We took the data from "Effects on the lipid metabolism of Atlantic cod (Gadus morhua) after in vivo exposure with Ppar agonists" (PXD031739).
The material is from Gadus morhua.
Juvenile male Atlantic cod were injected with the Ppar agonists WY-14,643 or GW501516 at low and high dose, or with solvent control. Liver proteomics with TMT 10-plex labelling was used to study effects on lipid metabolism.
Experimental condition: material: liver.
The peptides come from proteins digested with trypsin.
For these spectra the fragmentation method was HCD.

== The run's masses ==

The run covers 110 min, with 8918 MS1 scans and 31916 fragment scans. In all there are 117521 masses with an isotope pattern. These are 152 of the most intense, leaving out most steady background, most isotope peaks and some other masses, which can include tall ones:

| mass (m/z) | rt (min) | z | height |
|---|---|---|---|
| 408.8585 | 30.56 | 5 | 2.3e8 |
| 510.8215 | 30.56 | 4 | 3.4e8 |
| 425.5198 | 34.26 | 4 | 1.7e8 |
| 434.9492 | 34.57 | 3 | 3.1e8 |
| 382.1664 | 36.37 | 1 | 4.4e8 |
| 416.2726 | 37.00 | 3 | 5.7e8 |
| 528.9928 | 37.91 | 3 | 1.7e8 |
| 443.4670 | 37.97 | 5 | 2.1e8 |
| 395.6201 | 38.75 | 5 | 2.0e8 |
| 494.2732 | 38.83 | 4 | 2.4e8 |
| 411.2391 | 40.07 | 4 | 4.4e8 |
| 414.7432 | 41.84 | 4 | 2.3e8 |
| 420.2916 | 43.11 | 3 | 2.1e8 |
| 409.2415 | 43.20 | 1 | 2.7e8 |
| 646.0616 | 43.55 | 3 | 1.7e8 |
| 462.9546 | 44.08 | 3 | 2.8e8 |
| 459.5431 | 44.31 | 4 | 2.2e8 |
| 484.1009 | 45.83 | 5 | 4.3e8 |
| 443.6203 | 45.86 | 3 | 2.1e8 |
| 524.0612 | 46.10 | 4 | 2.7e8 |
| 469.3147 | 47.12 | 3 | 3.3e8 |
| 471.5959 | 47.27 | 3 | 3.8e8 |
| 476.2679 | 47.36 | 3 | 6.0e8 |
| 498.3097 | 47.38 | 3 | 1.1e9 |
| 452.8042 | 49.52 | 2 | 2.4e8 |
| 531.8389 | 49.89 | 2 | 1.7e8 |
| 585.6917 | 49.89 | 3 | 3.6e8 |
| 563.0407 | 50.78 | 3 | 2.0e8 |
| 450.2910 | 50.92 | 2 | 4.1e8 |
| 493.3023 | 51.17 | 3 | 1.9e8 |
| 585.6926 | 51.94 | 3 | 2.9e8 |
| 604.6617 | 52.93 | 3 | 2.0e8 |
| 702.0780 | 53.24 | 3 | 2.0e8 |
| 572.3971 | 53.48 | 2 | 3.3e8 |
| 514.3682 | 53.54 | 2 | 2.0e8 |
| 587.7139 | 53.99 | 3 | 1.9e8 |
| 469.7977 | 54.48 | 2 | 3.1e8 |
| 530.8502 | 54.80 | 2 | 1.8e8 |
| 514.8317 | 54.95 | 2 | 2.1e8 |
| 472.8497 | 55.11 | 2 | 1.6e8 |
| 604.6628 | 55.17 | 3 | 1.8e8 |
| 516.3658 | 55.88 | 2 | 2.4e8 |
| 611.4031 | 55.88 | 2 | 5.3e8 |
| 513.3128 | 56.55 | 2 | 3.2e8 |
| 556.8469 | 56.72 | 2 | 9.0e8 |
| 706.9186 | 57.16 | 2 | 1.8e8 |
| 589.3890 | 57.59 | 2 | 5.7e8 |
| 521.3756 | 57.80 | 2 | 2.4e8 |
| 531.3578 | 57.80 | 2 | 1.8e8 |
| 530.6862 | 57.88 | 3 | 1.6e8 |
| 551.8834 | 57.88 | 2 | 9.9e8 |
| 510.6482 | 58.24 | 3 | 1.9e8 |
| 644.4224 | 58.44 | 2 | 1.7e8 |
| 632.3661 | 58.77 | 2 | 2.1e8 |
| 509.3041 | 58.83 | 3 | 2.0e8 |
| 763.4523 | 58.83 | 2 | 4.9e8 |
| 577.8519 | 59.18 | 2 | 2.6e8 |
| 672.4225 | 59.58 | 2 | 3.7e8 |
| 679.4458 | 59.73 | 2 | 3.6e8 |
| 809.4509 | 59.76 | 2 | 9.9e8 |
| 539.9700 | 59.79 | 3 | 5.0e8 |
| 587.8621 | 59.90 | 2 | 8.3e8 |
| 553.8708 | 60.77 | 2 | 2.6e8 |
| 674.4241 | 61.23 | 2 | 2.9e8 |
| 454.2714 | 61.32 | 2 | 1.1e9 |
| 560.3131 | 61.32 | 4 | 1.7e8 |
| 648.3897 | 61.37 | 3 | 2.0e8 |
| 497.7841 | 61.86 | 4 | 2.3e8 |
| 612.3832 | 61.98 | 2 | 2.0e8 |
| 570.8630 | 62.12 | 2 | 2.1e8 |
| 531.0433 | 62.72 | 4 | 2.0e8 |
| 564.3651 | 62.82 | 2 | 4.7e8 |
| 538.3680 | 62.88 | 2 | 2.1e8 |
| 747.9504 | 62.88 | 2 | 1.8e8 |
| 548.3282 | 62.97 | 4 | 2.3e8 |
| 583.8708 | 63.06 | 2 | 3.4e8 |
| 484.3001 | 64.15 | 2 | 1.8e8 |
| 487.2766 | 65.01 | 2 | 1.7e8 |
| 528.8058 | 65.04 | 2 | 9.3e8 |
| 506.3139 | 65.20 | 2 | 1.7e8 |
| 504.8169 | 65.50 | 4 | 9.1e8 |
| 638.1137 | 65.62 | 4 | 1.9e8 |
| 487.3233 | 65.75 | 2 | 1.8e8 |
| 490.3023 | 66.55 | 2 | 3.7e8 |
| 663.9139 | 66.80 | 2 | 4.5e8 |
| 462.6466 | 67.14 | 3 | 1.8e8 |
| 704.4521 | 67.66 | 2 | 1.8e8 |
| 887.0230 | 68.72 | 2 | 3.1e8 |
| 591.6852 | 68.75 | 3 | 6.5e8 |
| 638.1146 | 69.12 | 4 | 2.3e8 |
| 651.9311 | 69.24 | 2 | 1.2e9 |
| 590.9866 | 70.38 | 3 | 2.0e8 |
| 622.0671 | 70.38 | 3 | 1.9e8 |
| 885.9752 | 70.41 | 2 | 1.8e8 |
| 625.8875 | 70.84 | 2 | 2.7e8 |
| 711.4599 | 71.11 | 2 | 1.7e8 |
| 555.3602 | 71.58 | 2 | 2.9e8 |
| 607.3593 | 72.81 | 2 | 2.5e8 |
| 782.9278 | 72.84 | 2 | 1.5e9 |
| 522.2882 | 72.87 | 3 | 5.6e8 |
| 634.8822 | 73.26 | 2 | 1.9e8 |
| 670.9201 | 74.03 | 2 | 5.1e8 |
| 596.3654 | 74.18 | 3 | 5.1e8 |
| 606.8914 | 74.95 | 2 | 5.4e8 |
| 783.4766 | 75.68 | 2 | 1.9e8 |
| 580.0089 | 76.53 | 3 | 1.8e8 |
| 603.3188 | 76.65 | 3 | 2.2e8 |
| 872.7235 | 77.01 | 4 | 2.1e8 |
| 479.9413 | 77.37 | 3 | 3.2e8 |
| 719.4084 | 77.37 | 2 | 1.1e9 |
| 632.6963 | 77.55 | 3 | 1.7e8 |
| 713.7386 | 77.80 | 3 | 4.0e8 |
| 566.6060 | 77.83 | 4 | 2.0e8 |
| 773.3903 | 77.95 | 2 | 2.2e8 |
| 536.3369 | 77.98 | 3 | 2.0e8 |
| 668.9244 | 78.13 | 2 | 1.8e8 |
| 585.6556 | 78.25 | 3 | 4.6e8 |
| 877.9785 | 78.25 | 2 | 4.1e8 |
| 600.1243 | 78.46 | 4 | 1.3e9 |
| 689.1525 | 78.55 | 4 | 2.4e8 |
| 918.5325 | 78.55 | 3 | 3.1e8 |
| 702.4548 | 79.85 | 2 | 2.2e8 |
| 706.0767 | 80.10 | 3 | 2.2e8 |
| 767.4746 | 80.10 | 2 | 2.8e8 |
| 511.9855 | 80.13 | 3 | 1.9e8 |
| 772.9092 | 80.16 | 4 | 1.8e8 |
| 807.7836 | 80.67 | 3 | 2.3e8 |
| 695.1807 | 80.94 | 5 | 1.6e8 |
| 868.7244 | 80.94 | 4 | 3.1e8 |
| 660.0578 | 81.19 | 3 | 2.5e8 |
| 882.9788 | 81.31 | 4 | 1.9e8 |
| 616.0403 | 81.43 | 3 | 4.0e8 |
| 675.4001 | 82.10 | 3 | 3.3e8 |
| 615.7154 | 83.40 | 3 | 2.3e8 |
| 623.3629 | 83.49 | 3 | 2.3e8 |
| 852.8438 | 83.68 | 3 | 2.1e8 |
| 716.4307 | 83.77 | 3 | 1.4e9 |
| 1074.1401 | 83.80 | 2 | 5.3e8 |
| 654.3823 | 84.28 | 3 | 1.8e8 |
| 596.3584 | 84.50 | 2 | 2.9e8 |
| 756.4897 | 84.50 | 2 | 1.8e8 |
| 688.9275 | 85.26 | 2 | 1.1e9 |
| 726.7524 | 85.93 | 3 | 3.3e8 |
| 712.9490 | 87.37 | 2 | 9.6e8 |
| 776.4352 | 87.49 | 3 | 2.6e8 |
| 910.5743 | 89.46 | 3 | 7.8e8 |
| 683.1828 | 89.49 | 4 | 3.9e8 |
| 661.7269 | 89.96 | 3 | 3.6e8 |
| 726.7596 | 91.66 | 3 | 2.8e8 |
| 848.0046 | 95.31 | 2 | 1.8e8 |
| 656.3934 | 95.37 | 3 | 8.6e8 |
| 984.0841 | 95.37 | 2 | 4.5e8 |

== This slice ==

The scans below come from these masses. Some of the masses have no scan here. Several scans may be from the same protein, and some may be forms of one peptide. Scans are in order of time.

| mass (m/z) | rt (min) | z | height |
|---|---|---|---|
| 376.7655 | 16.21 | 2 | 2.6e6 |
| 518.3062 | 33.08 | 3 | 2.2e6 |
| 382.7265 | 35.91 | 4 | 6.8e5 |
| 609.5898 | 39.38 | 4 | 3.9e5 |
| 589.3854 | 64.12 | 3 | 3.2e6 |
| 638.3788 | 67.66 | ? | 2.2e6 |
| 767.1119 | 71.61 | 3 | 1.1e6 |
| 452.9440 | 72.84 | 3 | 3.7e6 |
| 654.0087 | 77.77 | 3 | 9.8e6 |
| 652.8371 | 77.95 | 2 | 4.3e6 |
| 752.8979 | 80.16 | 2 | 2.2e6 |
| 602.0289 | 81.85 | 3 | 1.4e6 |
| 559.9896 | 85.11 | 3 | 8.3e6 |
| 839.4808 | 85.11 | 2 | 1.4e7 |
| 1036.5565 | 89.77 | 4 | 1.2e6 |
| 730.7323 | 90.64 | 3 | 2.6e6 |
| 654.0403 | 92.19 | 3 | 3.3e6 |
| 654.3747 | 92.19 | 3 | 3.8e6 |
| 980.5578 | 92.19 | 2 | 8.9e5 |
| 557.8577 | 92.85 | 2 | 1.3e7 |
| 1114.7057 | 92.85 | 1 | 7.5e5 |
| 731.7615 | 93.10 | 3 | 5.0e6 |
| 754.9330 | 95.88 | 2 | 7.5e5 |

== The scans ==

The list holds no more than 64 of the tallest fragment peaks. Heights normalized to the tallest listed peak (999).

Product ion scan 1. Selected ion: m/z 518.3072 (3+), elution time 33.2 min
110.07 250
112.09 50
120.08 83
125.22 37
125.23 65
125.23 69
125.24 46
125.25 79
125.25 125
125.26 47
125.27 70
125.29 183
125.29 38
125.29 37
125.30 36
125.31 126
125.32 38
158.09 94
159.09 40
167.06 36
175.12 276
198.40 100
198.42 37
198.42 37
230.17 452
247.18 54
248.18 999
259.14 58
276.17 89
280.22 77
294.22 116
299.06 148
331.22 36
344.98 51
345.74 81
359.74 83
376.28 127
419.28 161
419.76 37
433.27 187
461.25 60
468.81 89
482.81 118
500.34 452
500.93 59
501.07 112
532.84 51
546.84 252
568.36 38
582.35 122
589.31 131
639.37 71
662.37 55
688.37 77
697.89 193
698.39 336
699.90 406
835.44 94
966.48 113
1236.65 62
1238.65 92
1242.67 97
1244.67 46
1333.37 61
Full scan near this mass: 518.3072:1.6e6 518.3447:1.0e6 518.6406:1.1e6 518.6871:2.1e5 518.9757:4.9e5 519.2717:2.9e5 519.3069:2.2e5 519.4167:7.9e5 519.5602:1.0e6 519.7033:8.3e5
Peak assignments: 112.09 (imm R-NH3), 120.08 (imm F), 158.09 (y1-NH3), 175.12 (y1), 230.17 (intact tag), 259.14 (y2-NH3), 276.17 (y2), 294.22 (b1++), 359.74 (b2++), 433.27 (b3++), 461.25 (y4), 482.81 (b4++), 546.84 (b5++), 582.35 (b6++), 589.31 (y5), 639.37 (b7++), 688.37 (y6), 835.44 (y7), 966.48 (y8)
Call: (+229.16)-K(+229.16)MFVQANTR
Chance of being right: 99%
Next best: nothing close

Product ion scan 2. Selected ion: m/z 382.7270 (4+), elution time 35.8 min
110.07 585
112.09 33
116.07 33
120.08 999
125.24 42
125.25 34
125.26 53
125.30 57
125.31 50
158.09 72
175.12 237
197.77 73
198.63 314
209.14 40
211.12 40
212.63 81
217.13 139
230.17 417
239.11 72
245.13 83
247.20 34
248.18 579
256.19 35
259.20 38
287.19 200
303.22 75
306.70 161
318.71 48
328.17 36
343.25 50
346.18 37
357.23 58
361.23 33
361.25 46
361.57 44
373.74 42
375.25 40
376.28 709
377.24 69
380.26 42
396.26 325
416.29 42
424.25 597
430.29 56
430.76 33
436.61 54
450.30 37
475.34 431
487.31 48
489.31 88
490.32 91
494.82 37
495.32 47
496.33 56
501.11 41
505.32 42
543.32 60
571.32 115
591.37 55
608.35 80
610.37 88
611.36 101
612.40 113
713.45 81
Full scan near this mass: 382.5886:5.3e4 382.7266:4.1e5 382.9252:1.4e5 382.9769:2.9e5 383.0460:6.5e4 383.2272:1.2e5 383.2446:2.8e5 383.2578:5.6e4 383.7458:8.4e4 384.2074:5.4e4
Peak assignments: 110.07 (imm H), 120.08 (imm F), 211.12 (internal TH-CO), 212.63 (b2++), 217.13 (internal FP-CO), 230.17 (intact tag), 239.11 (internal TH), 245.13 (internal FP), 259.20 (a1), 287.19 (b1), 306.70 (y3++), 328.17 (internal PFT-H2O), 346.18 (internal PFT), 357.23 (y4++), 376.28 (y1), 396.26 (a2), 424.25 (b2), 430.76 (y5++), 475.34 (y2), 543.32 (a3), 571.32 (b3), 612.40 (y3), 713.45 (y4)
Call: (+229.16)-GHFPFTHVK(+229.16)
Chance of being right: 99%
Next best: nothing close

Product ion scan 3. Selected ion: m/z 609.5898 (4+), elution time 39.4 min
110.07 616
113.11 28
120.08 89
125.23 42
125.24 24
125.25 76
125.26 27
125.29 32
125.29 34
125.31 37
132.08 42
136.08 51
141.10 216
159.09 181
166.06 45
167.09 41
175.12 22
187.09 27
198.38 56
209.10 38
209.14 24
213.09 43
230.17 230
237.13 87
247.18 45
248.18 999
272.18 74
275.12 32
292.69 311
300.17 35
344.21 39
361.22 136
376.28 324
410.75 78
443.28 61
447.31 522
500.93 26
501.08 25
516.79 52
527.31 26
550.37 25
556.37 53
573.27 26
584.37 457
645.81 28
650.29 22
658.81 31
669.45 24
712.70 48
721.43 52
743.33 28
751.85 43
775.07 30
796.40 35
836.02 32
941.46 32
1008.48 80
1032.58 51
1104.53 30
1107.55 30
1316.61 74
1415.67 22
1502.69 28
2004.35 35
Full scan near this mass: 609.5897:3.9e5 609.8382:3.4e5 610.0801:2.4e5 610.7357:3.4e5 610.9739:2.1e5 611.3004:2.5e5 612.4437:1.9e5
Peak assignments: no ion series assigned
Call: unknown

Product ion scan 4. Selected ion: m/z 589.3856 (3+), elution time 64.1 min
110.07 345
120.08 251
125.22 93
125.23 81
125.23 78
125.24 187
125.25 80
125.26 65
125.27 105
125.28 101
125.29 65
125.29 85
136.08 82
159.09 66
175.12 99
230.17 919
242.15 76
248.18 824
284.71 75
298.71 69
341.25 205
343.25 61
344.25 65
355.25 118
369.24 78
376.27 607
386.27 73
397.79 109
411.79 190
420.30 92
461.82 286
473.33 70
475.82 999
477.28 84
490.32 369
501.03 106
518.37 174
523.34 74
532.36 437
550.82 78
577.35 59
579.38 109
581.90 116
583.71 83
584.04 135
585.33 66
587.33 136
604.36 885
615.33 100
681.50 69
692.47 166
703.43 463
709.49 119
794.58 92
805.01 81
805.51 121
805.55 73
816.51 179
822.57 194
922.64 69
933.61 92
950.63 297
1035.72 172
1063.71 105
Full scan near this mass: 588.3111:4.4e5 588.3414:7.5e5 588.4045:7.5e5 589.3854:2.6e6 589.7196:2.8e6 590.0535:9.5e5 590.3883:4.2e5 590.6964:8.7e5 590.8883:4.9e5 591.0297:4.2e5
Peak assignments: 230.17 (intact tag), 242.15 (internal LQ), 298.71 (b3++), 355.25 (b4++), 376.27 (y1), 386.27 (b1), 411.79 (b5++), 475.82 (b6++), 490.32 (y2), 532.36 (b7++), 577.35 (y8-NH3++), 579.38 (b3-NH3), 581.90 (b8++), 583.71 (parent-NH3+++), 584.04 (parent-NH3+++ M+1), 587.33 (y3-NH3), 604.36 (y3), 681.50 (a4), 692.47 (b4-NH3), 703.43 (y4), 709.49 (b4), 794.58 (a5), 805.55 (b5-NH3), 816.51 (y5), 822.57 (b5), 922.64 (a6), 933.61 (b6-NH3), 950.63 (b6), 1035.72 (a7), 1063.71 (b7)
Call: (+229.16)-RPLILQLVNNK(+229.16)
Chance of being right: 99%
Next best: nothing close

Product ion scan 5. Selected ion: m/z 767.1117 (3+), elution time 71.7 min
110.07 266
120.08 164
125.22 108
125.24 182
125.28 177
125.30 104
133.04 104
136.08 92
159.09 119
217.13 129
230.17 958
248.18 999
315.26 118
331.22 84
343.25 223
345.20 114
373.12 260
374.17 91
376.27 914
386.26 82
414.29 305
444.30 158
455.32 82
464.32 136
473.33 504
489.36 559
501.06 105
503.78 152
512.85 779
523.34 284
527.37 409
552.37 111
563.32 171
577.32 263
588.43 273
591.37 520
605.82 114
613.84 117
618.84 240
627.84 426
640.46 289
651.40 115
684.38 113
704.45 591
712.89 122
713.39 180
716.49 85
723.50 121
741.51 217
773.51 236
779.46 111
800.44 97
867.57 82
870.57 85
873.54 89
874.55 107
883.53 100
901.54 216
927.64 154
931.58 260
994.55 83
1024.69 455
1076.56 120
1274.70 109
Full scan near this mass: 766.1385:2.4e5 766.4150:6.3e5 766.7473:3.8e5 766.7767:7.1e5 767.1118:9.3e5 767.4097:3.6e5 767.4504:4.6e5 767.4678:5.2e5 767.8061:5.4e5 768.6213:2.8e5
Peak assignments: no ion series assigned
Call: no reliable match

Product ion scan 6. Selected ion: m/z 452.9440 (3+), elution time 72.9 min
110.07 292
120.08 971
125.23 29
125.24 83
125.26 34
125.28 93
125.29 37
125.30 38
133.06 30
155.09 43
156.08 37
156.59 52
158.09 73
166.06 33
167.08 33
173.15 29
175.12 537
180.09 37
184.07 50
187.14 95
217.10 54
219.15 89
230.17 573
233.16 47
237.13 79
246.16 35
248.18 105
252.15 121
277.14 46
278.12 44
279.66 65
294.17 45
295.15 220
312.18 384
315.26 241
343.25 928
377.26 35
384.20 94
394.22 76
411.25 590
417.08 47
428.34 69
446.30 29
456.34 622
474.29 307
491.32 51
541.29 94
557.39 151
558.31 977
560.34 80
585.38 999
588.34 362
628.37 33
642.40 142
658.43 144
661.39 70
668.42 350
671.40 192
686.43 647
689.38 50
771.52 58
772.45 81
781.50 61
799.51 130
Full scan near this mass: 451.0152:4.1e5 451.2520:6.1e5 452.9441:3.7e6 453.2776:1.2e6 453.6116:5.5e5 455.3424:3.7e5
Peak assignments: 110.07 (imm H), 120.08 (imm F), 156.59 (y2++), 158.09 (y1-NH3), 175.12 (y1), 230.17 (intact tag), 237.13 (internal VH), 279.66 (y4++), 294.17 (y2-H2O), 295.15 (y2-NH3), 312.18 (y2), 315.26 (a1), 343.25 (b1), 384.20 (internal FVH), 394.22 (y3-NH3), 411.25 (y3), 428.34 (a2), 456.34 (b2), 541.29 (y4-NH3), 557.39 (a3), 558.31 (y4), 585.38 (b3), 658.43 (a4), 668.42 (b4-H2O), 671.40 (y5), 686.43 (b4), 771.52 (a5), 772.45 (y6), 781.50 (b5-H2O), 799.51 (b5)
Call: (+229.16)-LLETLFVHR
Chance of being right: 85%
Next best: (+229.16)-ILETLFVHR - 10%

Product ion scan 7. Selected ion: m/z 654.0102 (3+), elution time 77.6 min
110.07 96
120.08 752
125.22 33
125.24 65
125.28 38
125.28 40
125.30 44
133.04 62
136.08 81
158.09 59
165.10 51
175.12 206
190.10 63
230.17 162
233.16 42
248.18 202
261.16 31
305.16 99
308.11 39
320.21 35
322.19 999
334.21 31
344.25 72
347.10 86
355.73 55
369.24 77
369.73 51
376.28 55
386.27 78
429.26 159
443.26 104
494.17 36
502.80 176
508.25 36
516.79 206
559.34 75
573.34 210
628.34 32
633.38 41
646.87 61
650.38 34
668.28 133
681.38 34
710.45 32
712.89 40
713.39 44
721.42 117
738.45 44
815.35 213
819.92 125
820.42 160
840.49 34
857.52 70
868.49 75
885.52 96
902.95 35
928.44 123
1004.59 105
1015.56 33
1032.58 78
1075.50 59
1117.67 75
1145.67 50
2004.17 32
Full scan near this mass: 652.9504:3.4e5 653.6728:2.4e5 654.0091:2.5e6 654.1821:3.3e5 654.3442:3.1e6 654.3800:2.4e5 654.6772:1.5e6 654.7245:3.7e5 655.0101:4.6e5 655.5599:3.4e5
Peak assignments: 120.08 (imm F), 133.04 (imm C(cam)), 158.09 (y1-NH3), 175.12 (y1), 230.17 (intact tag), 233.16 (internal FL-CO), 261.16 (internal FL), 305.16 (y2-NH3), 308.11 (internal FC(+57.02)), 322.19 (y2), 334.21 (b4++), 347.10 (internal C(+57.02)AD), 369.73 (b5++), 386.27 (b1), 443.26 (b6++), 494.17 (internal FC(+57.02)AD), 508.25 (y4), 516.79 (b7++), 573.34 (b8++), 646.87 (b9++), 650.38 (b4-NH3), 668.28 (y5), 710.45 (a5), 721.42 (b5-NH3), 738.45 (b5), 815.35 (y6), 819.92 (b12++), 820.42 (b12++ M+1), 857.52 (a6), 868.49 (b6-NH3), 885.52 (b6), 928.44 (y7), 1004.59 (a7), 1015.56 (b7-NH3), 1032.58 (b7), 1075.50 (y8), 1117.67 (a8), 1145.67 (b8)
Call: (+229.16)-RPPSAFFLFC(+57.02)ADFR
Chance of being right: 99%
Next best: nothing close

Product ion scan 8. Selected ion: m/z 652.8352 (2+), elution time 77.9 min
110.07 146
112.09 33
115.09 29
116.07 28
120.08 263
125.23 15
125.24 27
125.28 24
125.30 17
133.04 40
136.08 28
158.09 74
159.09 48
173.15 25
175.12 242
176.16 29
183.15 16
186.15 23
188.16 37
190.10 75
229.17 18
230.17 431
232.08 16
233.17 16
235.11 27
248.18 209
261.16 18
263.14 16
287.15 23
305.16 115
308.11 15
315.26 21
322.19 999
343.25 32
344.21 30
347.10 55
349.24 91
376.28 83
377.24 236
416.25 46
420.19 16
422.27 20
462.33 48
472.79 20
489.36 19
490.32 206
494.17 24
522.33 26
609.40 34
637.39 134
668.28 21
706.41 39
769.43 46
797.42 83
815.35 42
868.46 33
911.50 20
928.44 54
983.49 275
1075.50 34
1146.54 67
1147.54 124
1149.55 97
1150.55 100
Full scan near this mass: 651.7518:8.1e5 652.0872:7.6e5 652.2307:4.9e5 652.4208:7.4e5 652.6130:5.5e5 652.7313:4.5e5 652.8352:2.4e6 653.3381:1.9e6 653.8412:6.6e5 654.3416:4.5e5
Against scan 7, the neutral mass is about 655.35 Da lighter. The peaks in common include that scan's y1, y2, y5, y6 and y7. Moved by the same mass: that scan's b7 to 377.24 (b1 here), b8 to 490.32 (b2 here).
Peak assignments: 112.09 (imm R-NH3), 120.08 (imm F), 133.04 (imm C(cam)), 158.09 (y1-NH3), 175.12 (y1), 230.17 (intact tag), 232.08 (internal C(+57.02)A), 233.17 (internal LF-CO), 261.16 (internal LF), 305.16 (y2-NH3), 308.11 (internal FC(+57.02)), 322.19 (y2), 347.10 (internal C(+57.02)AD), 349.24 (a1), 377.24 (b1), 420.19 (y3-NH3), 462.33 (a2), 490.32 (b2), 494.17 (internal FC(+57.02)AD), 609.40 (a3), 637.39 (b3), 668.28 (y5), 769.43 (a4), 797.42 (b4), 815.35 (y6), 868.46 (b5), 928.44 (y7), 983.49 (b6)
Call: (+229.16)-FLFC(+57.02)ADFR
Chance of being right: 99%
Next best: nothing close

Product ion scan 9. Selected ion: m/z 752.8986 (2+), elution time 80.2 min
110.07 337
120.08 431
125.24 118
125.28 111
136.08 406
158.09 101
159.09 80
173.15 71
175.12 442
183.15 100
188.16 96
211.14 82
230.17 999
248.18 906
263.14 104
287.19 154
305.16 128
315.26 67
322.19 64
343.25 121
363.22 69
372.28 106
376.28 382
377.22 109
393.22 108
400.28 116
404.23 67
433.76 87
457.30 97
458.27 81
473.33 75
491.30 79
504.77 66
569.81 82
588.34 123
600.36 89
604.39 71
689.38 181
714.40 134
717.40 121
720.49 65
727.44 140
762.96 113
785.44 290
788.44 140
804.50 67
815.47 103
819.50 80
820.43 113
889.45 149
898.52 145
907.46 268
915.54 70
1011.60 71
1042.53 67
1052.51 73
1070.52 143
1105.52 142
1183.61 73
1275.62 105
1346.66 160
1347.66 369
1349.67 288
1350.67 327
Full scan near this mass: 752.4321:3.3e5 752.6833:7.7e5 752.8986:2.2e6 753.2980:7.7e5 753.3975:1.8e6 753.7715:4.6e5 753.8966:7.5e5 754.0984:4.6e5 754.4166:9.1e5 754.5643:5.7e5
Peak assignments: 120.08 (imm F), 136.08 (imm Y), 158.09 (y1-NH3), 175.12 (y1), 230.17 (intact tag), 287.19 (b1), 305.16 (y2-NH3), 322.19 (y2), 372.28 (a2), 400.28 (b2), 457.30 (b3), 588.34 (b4), 689.38 (b5), 820.43 (b6), 889.45 (b7-H2O), 907.46 (b7), 1042.53 (a8), 1052.51 (b8-H2O), 1070.52 (b8), 1105.52 (y9), 1183.61 (b9)
Call: (+229.16)-GLGMTMSYLFR
Chance of being right: 99%
Next best: nothing close

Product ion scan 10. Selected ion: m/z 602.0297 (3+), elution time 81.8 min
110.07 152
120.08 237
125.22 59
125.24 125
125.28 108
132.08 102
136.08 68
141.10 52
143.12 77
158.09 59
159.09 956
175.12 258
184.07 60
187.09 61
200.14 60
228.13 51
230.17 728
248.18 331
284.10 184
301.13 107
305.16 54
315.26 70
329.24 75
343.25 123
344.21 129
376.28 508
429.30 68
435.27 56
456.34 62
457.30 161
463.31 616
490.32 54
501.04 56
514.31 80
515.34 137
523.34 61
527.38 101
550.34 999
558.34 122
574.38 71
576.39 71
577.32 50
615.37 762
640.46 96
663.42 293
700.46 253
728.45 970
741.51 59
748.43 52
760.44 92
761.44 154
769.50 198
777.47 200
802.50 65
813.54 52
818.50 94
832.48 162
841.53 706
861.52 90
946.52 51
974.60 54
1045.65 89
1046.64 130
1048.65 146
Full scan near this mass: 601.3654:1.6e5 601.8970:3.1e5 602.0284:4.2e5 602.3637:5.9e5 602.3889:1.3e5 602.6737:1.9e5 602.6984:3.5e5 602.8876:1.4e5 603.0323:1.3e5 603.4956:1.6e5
Peak assignments: 159.09 (imm W), 200.14 (internal NL-CO), 228.13 (internal NL), 230.17 (intact tag), 301.13 (internal WN), 344.21 (b1), 376.28 (y1), 429.30 (a2), 457.30 (b2), 463.31 (y2), 550.34 (y3), 558.34 (b3), 615.37 (b4), 663.42 (y4), 700.46 (a5), 728.45 (b5), 760.44 (y5-NH3), 777.47 (y5), 813.54 (a6), 841.53 (b6), 946.52 (y6-NH3)
Call: (+229.16)-NITGILWNLSSK(+229.16)
Chance of being right: 99%
Next best: nothing close

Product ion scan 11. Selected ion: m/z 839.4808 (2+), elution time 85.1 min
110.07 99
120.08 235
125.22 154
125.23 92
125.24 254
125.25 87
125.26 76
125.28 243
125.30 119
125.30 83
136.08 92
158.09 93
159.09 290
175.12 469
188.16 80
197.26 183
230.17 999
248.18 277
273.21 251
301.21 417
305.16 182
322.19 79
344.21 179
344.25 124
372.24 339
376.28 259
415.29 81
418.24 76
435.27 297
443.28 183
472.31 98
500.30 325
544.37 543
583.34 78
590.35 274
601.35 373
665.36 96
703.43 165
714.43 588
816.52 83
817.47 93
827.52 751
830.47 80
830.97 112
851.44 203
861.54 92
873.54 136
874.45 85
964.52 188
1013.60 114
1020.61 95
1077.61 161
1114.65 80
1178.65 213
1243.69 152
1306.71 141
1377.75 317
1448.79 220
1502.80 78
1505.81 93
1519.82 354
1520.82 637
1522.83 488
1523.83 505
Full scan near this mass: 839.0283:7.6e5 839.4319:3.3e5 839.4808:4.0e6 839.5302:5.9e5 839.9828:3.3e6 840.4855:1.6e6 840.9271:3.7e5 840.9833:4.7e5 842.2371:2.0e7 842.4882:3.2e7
Peak assignments: 120.08 (imm F), 158.09 (y1-NH3), 159.09 (imm W), 175.12 (y1), 230.17 (intact tag), 273.21 (a1), 301.21 (b1), 305.16 (y2-NH3), 322.19 (y2), 344.25 (a2), 372.24 (b2), 418.24 (y3-NH3), 435.27 (y3), 472.31 (a3), 500.30 (b3), 583.34 (b4-H2O), 601.35 (b4), 665.36 (y5), 714.43 (b5), 827.52 (b6), 830.47 (parent-H2O++), 830.97 (parent-NH3++), 851.44 (y6), 964.52 (y7), 1013.60 (b7), 1077.61 (y8), 1114.65 (b8), 1178.65 (y9), 1243.69 (b9), 1306.71 (y10), 1377.75 (y11)
Call: (+229.16)-AAQTLLWTELFR
Chance of being right: 99%
Next best: nothing close

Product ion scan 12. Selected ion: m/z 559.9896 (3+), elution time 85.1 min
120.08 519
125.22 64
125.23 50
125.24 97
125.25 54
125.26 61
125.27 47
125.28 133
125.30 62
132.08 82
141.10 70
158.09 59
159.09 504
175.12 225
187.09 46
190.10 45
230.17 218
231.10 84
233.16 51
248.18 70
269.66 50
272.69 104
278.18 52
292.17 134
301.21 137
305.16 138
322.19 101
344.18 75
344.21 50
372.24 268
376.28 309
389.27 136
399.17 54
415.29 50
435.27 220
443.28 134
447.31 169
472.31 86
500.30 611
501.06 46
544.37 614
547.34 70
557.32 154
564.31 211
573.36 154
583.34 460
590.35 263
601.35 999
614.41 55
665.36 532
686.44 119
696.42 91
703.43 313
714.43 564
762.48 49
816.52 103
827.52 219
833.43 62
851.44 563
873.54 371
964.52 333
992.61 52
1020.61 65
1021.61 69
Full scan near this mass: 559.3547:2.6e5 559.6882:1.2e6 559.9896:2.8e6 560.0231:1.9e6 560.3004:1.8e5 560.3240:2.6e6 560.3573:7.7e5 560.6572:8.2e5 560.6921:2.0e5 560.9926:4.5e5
Same neutral mass as scan 11, in a different charge state and at about the same time. Shared peaks include that scan's b5, b6, y1, y2, y3, y5, y6 and y7.
Peak assignments: 120.08 (imm F), 158.09 (y1-NH3), 159.09 (imm W), 175.12 (y1), 230.17 (intact tag), 231.10 (internal TE), 301.21 (b1), 305.16 (y2-NH3), 322.19 (y2), 344.18 (internal TEL), 372.24 (b2), 435.27 (y3), 472.31 (a3), 500.30 (b3), 564.31 (y4), 573.36 (a4), 583.34 (b4-H2O), 601.35 (b4), 665.36 (y5), 686.44 (a5), 696.42 (b5-H2O), 714.43 (b5), 827.52 (b6), 833.43 (y6-H2O), 851.44 (y6), 964.52 (y7)
Call: (+229.16)-AAQTLLWTELFR
Chance of being right: 99%
Next best: nothing close

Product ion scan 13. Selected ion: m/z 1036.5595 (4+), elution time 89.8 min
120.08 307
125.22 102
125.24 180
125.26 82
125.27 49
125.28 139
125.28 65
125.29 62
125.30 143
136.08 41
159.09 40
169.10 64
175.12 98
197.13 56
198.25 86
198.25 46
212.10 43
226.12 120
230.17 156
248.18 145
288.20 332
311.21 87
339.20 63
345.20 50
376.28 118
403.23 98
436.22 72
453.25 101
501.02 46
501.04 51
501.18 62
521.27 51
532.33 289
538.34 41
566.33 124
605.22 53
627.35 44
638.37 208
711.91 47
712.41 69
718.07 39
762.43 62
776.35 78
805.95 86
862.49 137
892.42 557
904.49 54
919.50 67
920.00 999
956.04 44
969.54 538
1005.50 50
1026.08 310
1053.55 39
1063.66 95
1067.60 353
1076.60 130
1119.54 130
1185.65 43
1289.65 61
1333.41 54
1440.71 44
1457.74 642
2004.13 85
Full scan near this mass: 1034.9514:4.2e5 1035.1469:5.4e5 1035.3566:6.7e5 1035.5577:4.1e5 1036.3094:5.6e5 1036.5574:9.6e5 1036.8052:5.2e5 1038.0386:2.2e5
Peak assignments: 120.08 (imm F), 136.08 (imm Y), 169.10 (internal PA), 175.12 (y1), 212.10 (internal PN), 226.12 (internal PAG), 230.17 (intact tag), 288.20 (y2), 339.20 (internal GIPA), 345.20 (b1), 403.23 (y3), 453.25 (internal PAGIN), 532.33 (b5++), 566.33 (internal PAGINI), 605.22 (internal PNYDD), 638.37 (b7++), 711.91 (b8++), 712.41 (b8++ M+1), 762.43 (b9++), 805.95 (b10++), 862.49 (b11++), 892.42 (y7), 920.00 (b12++), 969.54 (b13++), 1005.50 (y8), 1026.08 (b14++), 1063.66 (b5), 1067.60 (b15-H2O++), 1076.60 (b15++), 1119.54 (y9), 1185.65 (b17++), 1289.65 (y11), 1440.71 (y13-NH3), 1457.74 (y13)
Call: (+229.16)-DTFLK(+229.16)PDFTSLDVLTFAGSGIPAGINIPNYDDIR as its M+2 isotope
Chance of being right: 99%
Next best: nothing close

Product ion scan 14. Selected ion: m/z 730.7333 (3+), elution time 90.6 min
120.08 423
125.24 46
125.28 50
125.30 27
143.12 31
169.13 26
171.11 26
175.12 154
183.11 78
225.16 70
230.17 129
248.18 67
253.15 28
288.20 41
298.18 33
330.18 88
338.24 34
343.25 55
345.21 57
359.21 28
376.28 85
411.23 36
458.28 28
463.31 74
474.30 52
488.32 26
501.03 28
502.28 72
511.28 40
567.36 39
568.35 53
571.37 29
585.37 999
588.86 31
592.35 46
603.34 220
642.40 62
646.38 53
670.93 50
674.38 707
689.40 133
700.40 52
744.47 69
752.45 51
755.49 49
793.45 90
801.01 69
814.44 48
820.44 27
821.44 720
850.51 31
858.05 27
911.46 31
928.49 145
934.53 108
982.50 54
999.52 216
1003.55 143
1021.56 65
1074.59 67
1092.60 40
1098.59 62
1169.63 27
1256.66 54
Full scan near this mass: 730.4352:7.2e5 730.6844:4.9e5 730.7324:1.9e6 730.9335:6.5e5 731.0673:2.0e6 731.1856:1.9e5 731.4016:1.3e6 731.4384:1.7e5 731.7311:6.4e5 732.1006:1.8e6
Peak assignments: 120.08 (imm F), 143.12 (internal AV-CO), 171.11 (internal AV), 175.12 (y1), 230.17 (intact tag), 288.20 (y2), 298.18 (internal PSL), 343.25 (b1), 474.30 (b2), 488.32 (y4), 567.36 (y5-H2O), 568.35 (y5-NH3), 585.37 (y5), 603.34 (b3), 646.38 (a4), 674.38 (b4), 700.40 (y6), 793.45 (a5), 814.44 (y7), 821.44 (b5), 911.46 (y8-NH3), 928.49 (y8), 934.53 (b6), 982.50 (y9-NH3), 999.52 (y9), 1003.55 (b7-H2O), 1021.56 (b7), 1074.59 (b8-H2O), 1092.60 (b8), 1098.59 (y10), 1169.63 (y11), 1256.66 (y12)
Call: (+229.16)-LMEAFISAVANNDPSLIR
Chance of being right: 99%
Next best: nothing close

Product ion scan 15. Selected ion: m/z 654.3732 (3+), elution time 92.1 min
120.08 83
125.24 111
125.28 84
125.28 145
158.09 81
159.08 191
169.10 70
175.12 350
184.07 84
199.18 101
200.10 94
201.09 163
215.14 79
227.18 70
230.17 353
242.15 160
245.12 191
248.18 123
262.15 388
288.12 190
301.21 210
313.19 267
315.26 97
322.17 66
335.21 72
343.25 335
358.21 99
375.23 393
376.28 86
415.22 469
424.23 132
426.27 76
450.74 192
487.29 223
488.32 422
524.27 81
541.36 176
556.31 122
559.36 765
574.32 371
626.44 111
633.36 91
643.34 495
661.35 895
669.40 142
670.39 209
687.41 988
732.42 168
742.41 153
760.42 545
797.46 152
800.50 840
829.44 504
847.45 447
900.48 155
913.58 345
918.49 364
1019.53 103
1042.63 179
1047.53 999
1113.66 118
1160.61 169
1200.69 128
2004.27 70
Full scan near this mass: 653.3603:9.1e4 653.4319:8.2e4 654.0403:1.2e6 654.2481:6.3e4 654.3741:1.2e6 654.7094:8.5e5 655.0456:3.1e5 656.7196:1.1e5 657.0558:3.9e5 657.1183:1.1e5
Peak assignments: 158.09 (y1-NH3), 159.08 (internal SA), 175.12 (y1), 199.18 (internal LL-CO), 200.10 (internal QA), 201.09 (internal AE), 227.18 (internal LL), 230.17 (intact tag), 242.15 (internal LQ), 245.12 (y2-NH3), 262.15 (y2), 288.12 (internal SAE), 301.21 (b1), 313.19 (internal LQA), 335.21 (y6-H2O++), 358.21 (y3-NH3), 375.23 (y3), 426.27 (internal LLQA), 487.29 (b2), 488.32 (y4), 556.31 (b3-H2O), 559.36 (y5), 574.32 (b3), 633.36 (a4), 643.34 (b4-H2O), 661.35 (b4), 669.40 (y6-H2O), 670.39 (y6-NH3), 687.41 (y6), 732.42 (a5), 742.41 (b5-H2O), 760.42 (b5), 800.50 (y7), 829.44 (b6-H2O), 847.45 (b6), 900.48 (b7-H2O), 913.58 (y8), 918.49 (b7), 1019.53 (a8), 1042.63 (y9), 1047.53 (b8), 1113.66 (y10), 1160.61 (b9), 1200.69 (y11)
Call: (+229.16)-AWSSVSAELLQALLSR as its M+1 isotope
Chance of being right: 99%
Next best: nothing close

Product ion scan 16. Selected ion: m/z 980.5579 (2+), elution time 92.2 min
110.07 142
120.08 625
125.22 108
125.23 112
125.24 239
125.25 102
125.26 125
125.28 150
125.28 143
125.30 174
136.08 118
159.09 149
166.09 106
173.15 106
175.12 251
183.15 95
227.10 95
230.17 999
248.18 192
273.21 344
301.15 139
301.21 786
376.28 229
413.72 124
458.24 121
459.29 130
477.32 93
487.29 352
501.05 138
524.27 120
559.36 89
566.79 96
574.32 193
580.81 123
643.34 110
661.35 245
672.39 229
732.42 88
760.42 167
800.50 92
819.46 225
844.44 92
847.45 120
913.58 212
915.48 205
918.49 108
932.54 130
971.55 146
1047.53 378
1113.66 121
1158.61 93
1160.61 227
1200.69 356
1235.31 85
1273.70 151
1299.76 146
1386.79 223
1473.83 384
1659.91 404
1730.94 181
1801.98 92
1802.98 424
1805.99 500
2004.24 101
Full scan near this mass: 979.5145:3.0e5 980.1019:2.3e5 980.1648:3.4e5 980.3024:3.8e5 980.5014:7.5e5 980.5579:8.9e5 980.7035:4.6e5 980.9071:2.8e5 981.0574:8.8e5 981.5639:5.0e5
Peak assignments: 159.09 (imm W), 175.12 (y1), 230.17 (intact tag), 273.21 (a1), 301.21 (b1), 459.29 (a2), 487.29 (b2), 559.36 (y5), 574.32 (b3), 643.34 (b4-H2O), 661.35 (b4), 732.42 (a5), 760.42 (b5), 800.50 (y7), 819.46 (a6), 847.45 (b6), 913.58 (y8), 918.49 (b7), 971.55 (parent-H2O++), 1047.53 (b8), 1113.66 (y10), 1160.61 (b9), 1200.69 (y11), 1273.70 (b10), 1299.76 (y12), 1386.79 (y13), 1473.83 (y14), 1659.91 (y15)
Call: (+229.16)-AWSSVSAELLQALLSR
Chance of being right: 99%
Next best: nothing close

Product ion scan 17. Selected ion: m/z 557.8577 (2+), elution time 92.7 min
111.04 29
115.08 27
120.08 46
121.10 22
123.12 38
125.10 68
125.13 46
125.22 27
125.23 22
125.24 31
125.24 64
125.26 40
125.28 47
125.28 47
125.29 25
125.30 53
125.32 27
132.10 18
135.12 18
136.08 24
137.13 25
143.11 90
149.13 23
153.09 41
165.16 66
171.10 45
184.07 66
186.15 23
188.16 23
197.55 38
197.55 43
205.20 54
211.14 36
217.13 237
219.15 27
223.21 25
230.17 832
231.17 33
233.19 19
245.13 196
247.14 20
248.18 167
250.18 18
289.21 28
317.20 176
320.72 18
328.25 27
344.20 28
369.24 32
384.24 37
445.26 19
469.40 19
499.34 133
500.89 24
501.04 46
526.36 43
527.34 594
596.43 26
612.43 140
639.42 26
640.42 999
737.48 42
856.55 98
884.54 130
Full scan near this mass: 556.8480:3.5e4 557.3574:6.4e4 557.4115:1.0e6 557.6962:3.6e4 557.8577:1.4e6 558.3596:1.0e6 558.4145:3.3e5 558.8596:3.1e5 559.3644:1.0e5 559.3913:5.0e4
Peak assignments: 120.08 (imm F), 132.10 (y1), 230.17 (intact tag), 231.17 (y2), 289.21 (a1), 317.20 (b1), 344.20 (internal PFV), 499.34 (a3), 527.34 (b3), 612.43 (a4), 640.42 (b4), 737.48 (b5), 856.55 (a6), 884.54 (b6)
Call: (+229.16)-SPILPFVL
Chance of being right: 98%
Next best: nothing close

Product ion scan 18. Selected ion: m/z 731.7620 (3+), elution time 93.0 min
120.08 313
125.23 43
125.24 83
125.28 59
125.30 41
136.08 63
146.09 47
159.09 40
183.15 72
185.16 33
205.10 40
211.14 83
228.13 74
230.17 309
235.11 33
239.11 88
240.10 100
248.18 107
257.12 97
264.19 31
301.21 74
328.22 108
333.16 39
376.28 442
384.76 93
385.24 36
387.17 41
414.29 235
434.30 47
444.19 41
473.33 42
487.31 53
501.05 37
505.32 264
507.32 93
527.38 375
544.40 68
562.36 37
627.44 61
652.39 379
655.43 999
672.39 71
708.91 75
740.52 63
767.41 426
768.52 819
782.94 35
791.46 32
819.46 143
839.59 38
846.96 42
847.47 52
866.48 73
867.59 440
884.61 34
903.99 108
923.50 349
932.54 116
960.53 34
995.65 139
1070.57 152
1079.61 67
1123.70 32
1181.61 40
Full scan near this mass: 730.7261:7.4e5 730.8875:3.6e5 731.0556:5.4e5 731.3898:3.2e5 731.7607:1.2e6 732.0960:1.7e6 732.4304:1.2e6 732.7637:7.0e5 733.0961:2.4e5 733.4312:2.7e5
Peak assignments: 120.08 (imm F), 205.10 (internal FG), 228.13 (internal VQ), 230.17 (intact tag), 257.12 (internal QQ), 301.21 (b1), 333.16 (internal QFG), 376.28 (y1), 414.29 (b2), 487.31 (y2-H2O), 505.32 (y2), 527.38 (b3), 627.44 (a4), 652.39 (y3), 655.43 (b4), 740.52 (a5), 767.41 (y4), 768.52 (b5), 839.59 (a6), 866.48 (y5), 867.59 (b6), 923.50 (y6), 995.65 (b7), 1070.57 (y7), 1123.70 (b8), 1181.61 (y8-NH3)
Call: (+229.16)-ALLQLVQQFGVDFEK(+229.16)
Chance of being right: 99%
Next best: nothing close

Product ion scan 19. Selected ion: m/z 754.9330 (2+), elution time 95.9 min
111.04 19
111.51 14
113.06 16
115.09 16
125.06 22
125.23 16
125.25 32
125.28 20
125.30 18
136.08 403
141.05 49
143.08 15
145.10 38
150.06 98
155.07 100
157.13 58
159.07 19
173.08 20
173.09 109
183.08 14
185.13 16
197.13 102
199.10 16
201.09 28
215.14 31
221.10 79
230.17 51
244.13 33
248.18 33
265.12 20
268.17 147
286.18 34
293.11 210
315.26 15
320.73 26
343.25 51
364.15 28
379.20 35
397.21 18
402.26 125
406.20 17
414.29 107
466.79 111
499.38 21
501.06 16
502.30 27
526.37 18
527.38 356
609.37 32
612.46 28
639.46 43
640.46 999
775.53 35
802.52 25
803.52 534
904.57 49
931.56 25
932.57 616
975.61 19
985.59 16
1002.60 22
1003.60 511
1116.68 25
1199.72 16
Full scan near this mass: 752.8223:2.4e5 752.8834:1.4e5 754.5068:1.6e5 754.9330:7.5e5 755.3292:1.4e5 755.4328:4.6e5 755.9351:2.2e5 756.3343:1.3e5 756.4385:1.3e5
Peak assignments: no ion series assigned
Call: unknown

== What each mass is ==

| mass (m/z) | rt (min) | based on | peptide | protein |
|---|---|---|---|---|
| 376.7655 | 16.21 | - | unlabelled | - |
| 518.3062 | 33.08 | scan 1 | (+229.16)-K(+229.16)MFVQANTR | Dipeptidyl peptidase 3 (A0A8C5AEC0) |
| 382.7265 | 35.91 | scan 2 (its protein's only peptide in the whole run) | (+229.16)-GHFPFTHVK(+229.16) | crk (rests on one peptide) |
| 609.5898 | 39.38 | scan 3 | unlabelled | - |
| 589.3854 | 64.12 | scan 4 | (+229.16)-RPLILQLVNNK(+229.16) | Interferon-induced GTP-binding protein Mx (A0A8C5FED4) |
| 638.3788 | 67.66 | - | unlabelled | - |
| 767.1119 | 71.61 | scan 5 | unlabelled | - |
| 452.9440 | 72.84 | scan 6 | (+229.16)-LLETLFVHR | Trans-2,3-enoyl-CoA reductase b (A0A8C5AY48) |
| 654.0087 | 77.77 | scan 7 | (+229.16)-RPPSAFFLFC(+57.02)ADFR | High mobility group box 1b (A0A8C5F6X9) |
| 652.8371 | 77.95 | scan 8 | (+229.16)-FLFC(+57.02)ADFR | High mobility group box 1b (A0A8C5F6X9) |
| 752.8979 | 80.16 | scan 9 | (+229.16)-GLGMTMSYLFR | ndufs8a |
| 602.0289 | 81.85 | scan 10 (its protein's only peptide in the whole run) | (+229.16)-NITGILWNLSSK(+229.16) | PKP3 (rests on one peptide) |
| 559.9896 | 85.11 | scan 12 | (+229.16)-AAQTLLWTELFR | ndufs8a |
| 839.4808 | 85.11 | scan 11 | (+229.16)-AAQTLLWTELFR | ndufs8a |
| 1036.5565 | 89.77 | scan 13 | (+229.16)-DTFLK(+229.16)PDFTSLDVLTFAGSGIPAGINIPNYDDIR as its M+2 isotope | Dipeptidyl peptidase 3 (A0A8C5AEC0) |
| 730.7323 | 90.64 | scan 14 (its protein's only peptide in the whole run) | (+229.16)-LMEAFISAVANNDPSLIR | 4,5-dihydroxyphthalate dehydrogenase (A0A8C4ZJU9) (rests on one peptide) |
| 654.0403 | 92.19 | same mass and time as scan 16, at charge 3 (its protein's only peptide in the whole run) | (+229.16)-AWSSVSAELLQALLSR | SRCR domain-containing protein (A0A8C4YXL1) (rests on one peptide) |
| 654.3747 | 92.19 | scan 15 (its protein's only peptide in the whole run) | (+229.16)-AWSSVSAELLQALLSR as its M+1 isotope | SRCR domain-containing protein (A0A8C4YXL1) (rests on one peptide) |
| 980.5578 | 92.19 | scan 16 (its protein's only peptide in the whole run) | (+229.16)-AWSSVSAELLQALLSR | SRCR domain-containing protein (A0A8C4YXL1) (rests on one peptide) |
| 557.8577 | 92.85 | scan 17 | (+229.16)-SPILPFVL | Trans-2,3-enoyl-CoA reductase b (A0A8C5AY48) |
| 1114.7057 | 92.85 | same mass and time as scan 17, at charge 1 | (+229.16)-SPILPFVL | Trans-2,3-enoyl-CoA reductase b (A0A8C5AY48) |
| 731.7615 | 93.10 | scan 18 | (+229.16)-ALLQLVQQFGVDFEK(+229.16) | Interferon-induced GTP-binding protein Mx (A0A8C5FED4) |
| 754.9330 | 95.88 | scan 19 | unlabelled | - |

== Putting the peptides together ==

- Scans 1 and 13: 2 peptides of Dipeptidyl peptidase 3 (A0A8C5AEC0). These scans cover residues 381-414 and 685-693 of its 743 residues.
- Scans 4 and 18: 2 peptides of Interferon-induced GTP-binding protein Mx (A0A8C5FED4). These scans cover residues 67-77 and 328-342 of its 880 residues.
- Scans 6 and 17: 2 peptides of Trans-2,3-enoyl-CoA reductase b (A0A8C5AY48). These scans cover residues 174-182 and 333-340 of its 340 residues.
- Scans 7 and 8: 2 peptides of High mobility group box 1b (LOC115561521, A0A8C5F6X9). These scans cover residues 100-113 of its 202 residues.
- Scans 9, 11 and 12: 2 peptides of NADH dehydrogenase [ubiquinone] iron-sulfur protein 8, mitochondrial (ndufs8a, A0A8C4ZKK2). These scans cover residues 55-77 of its 210 residues.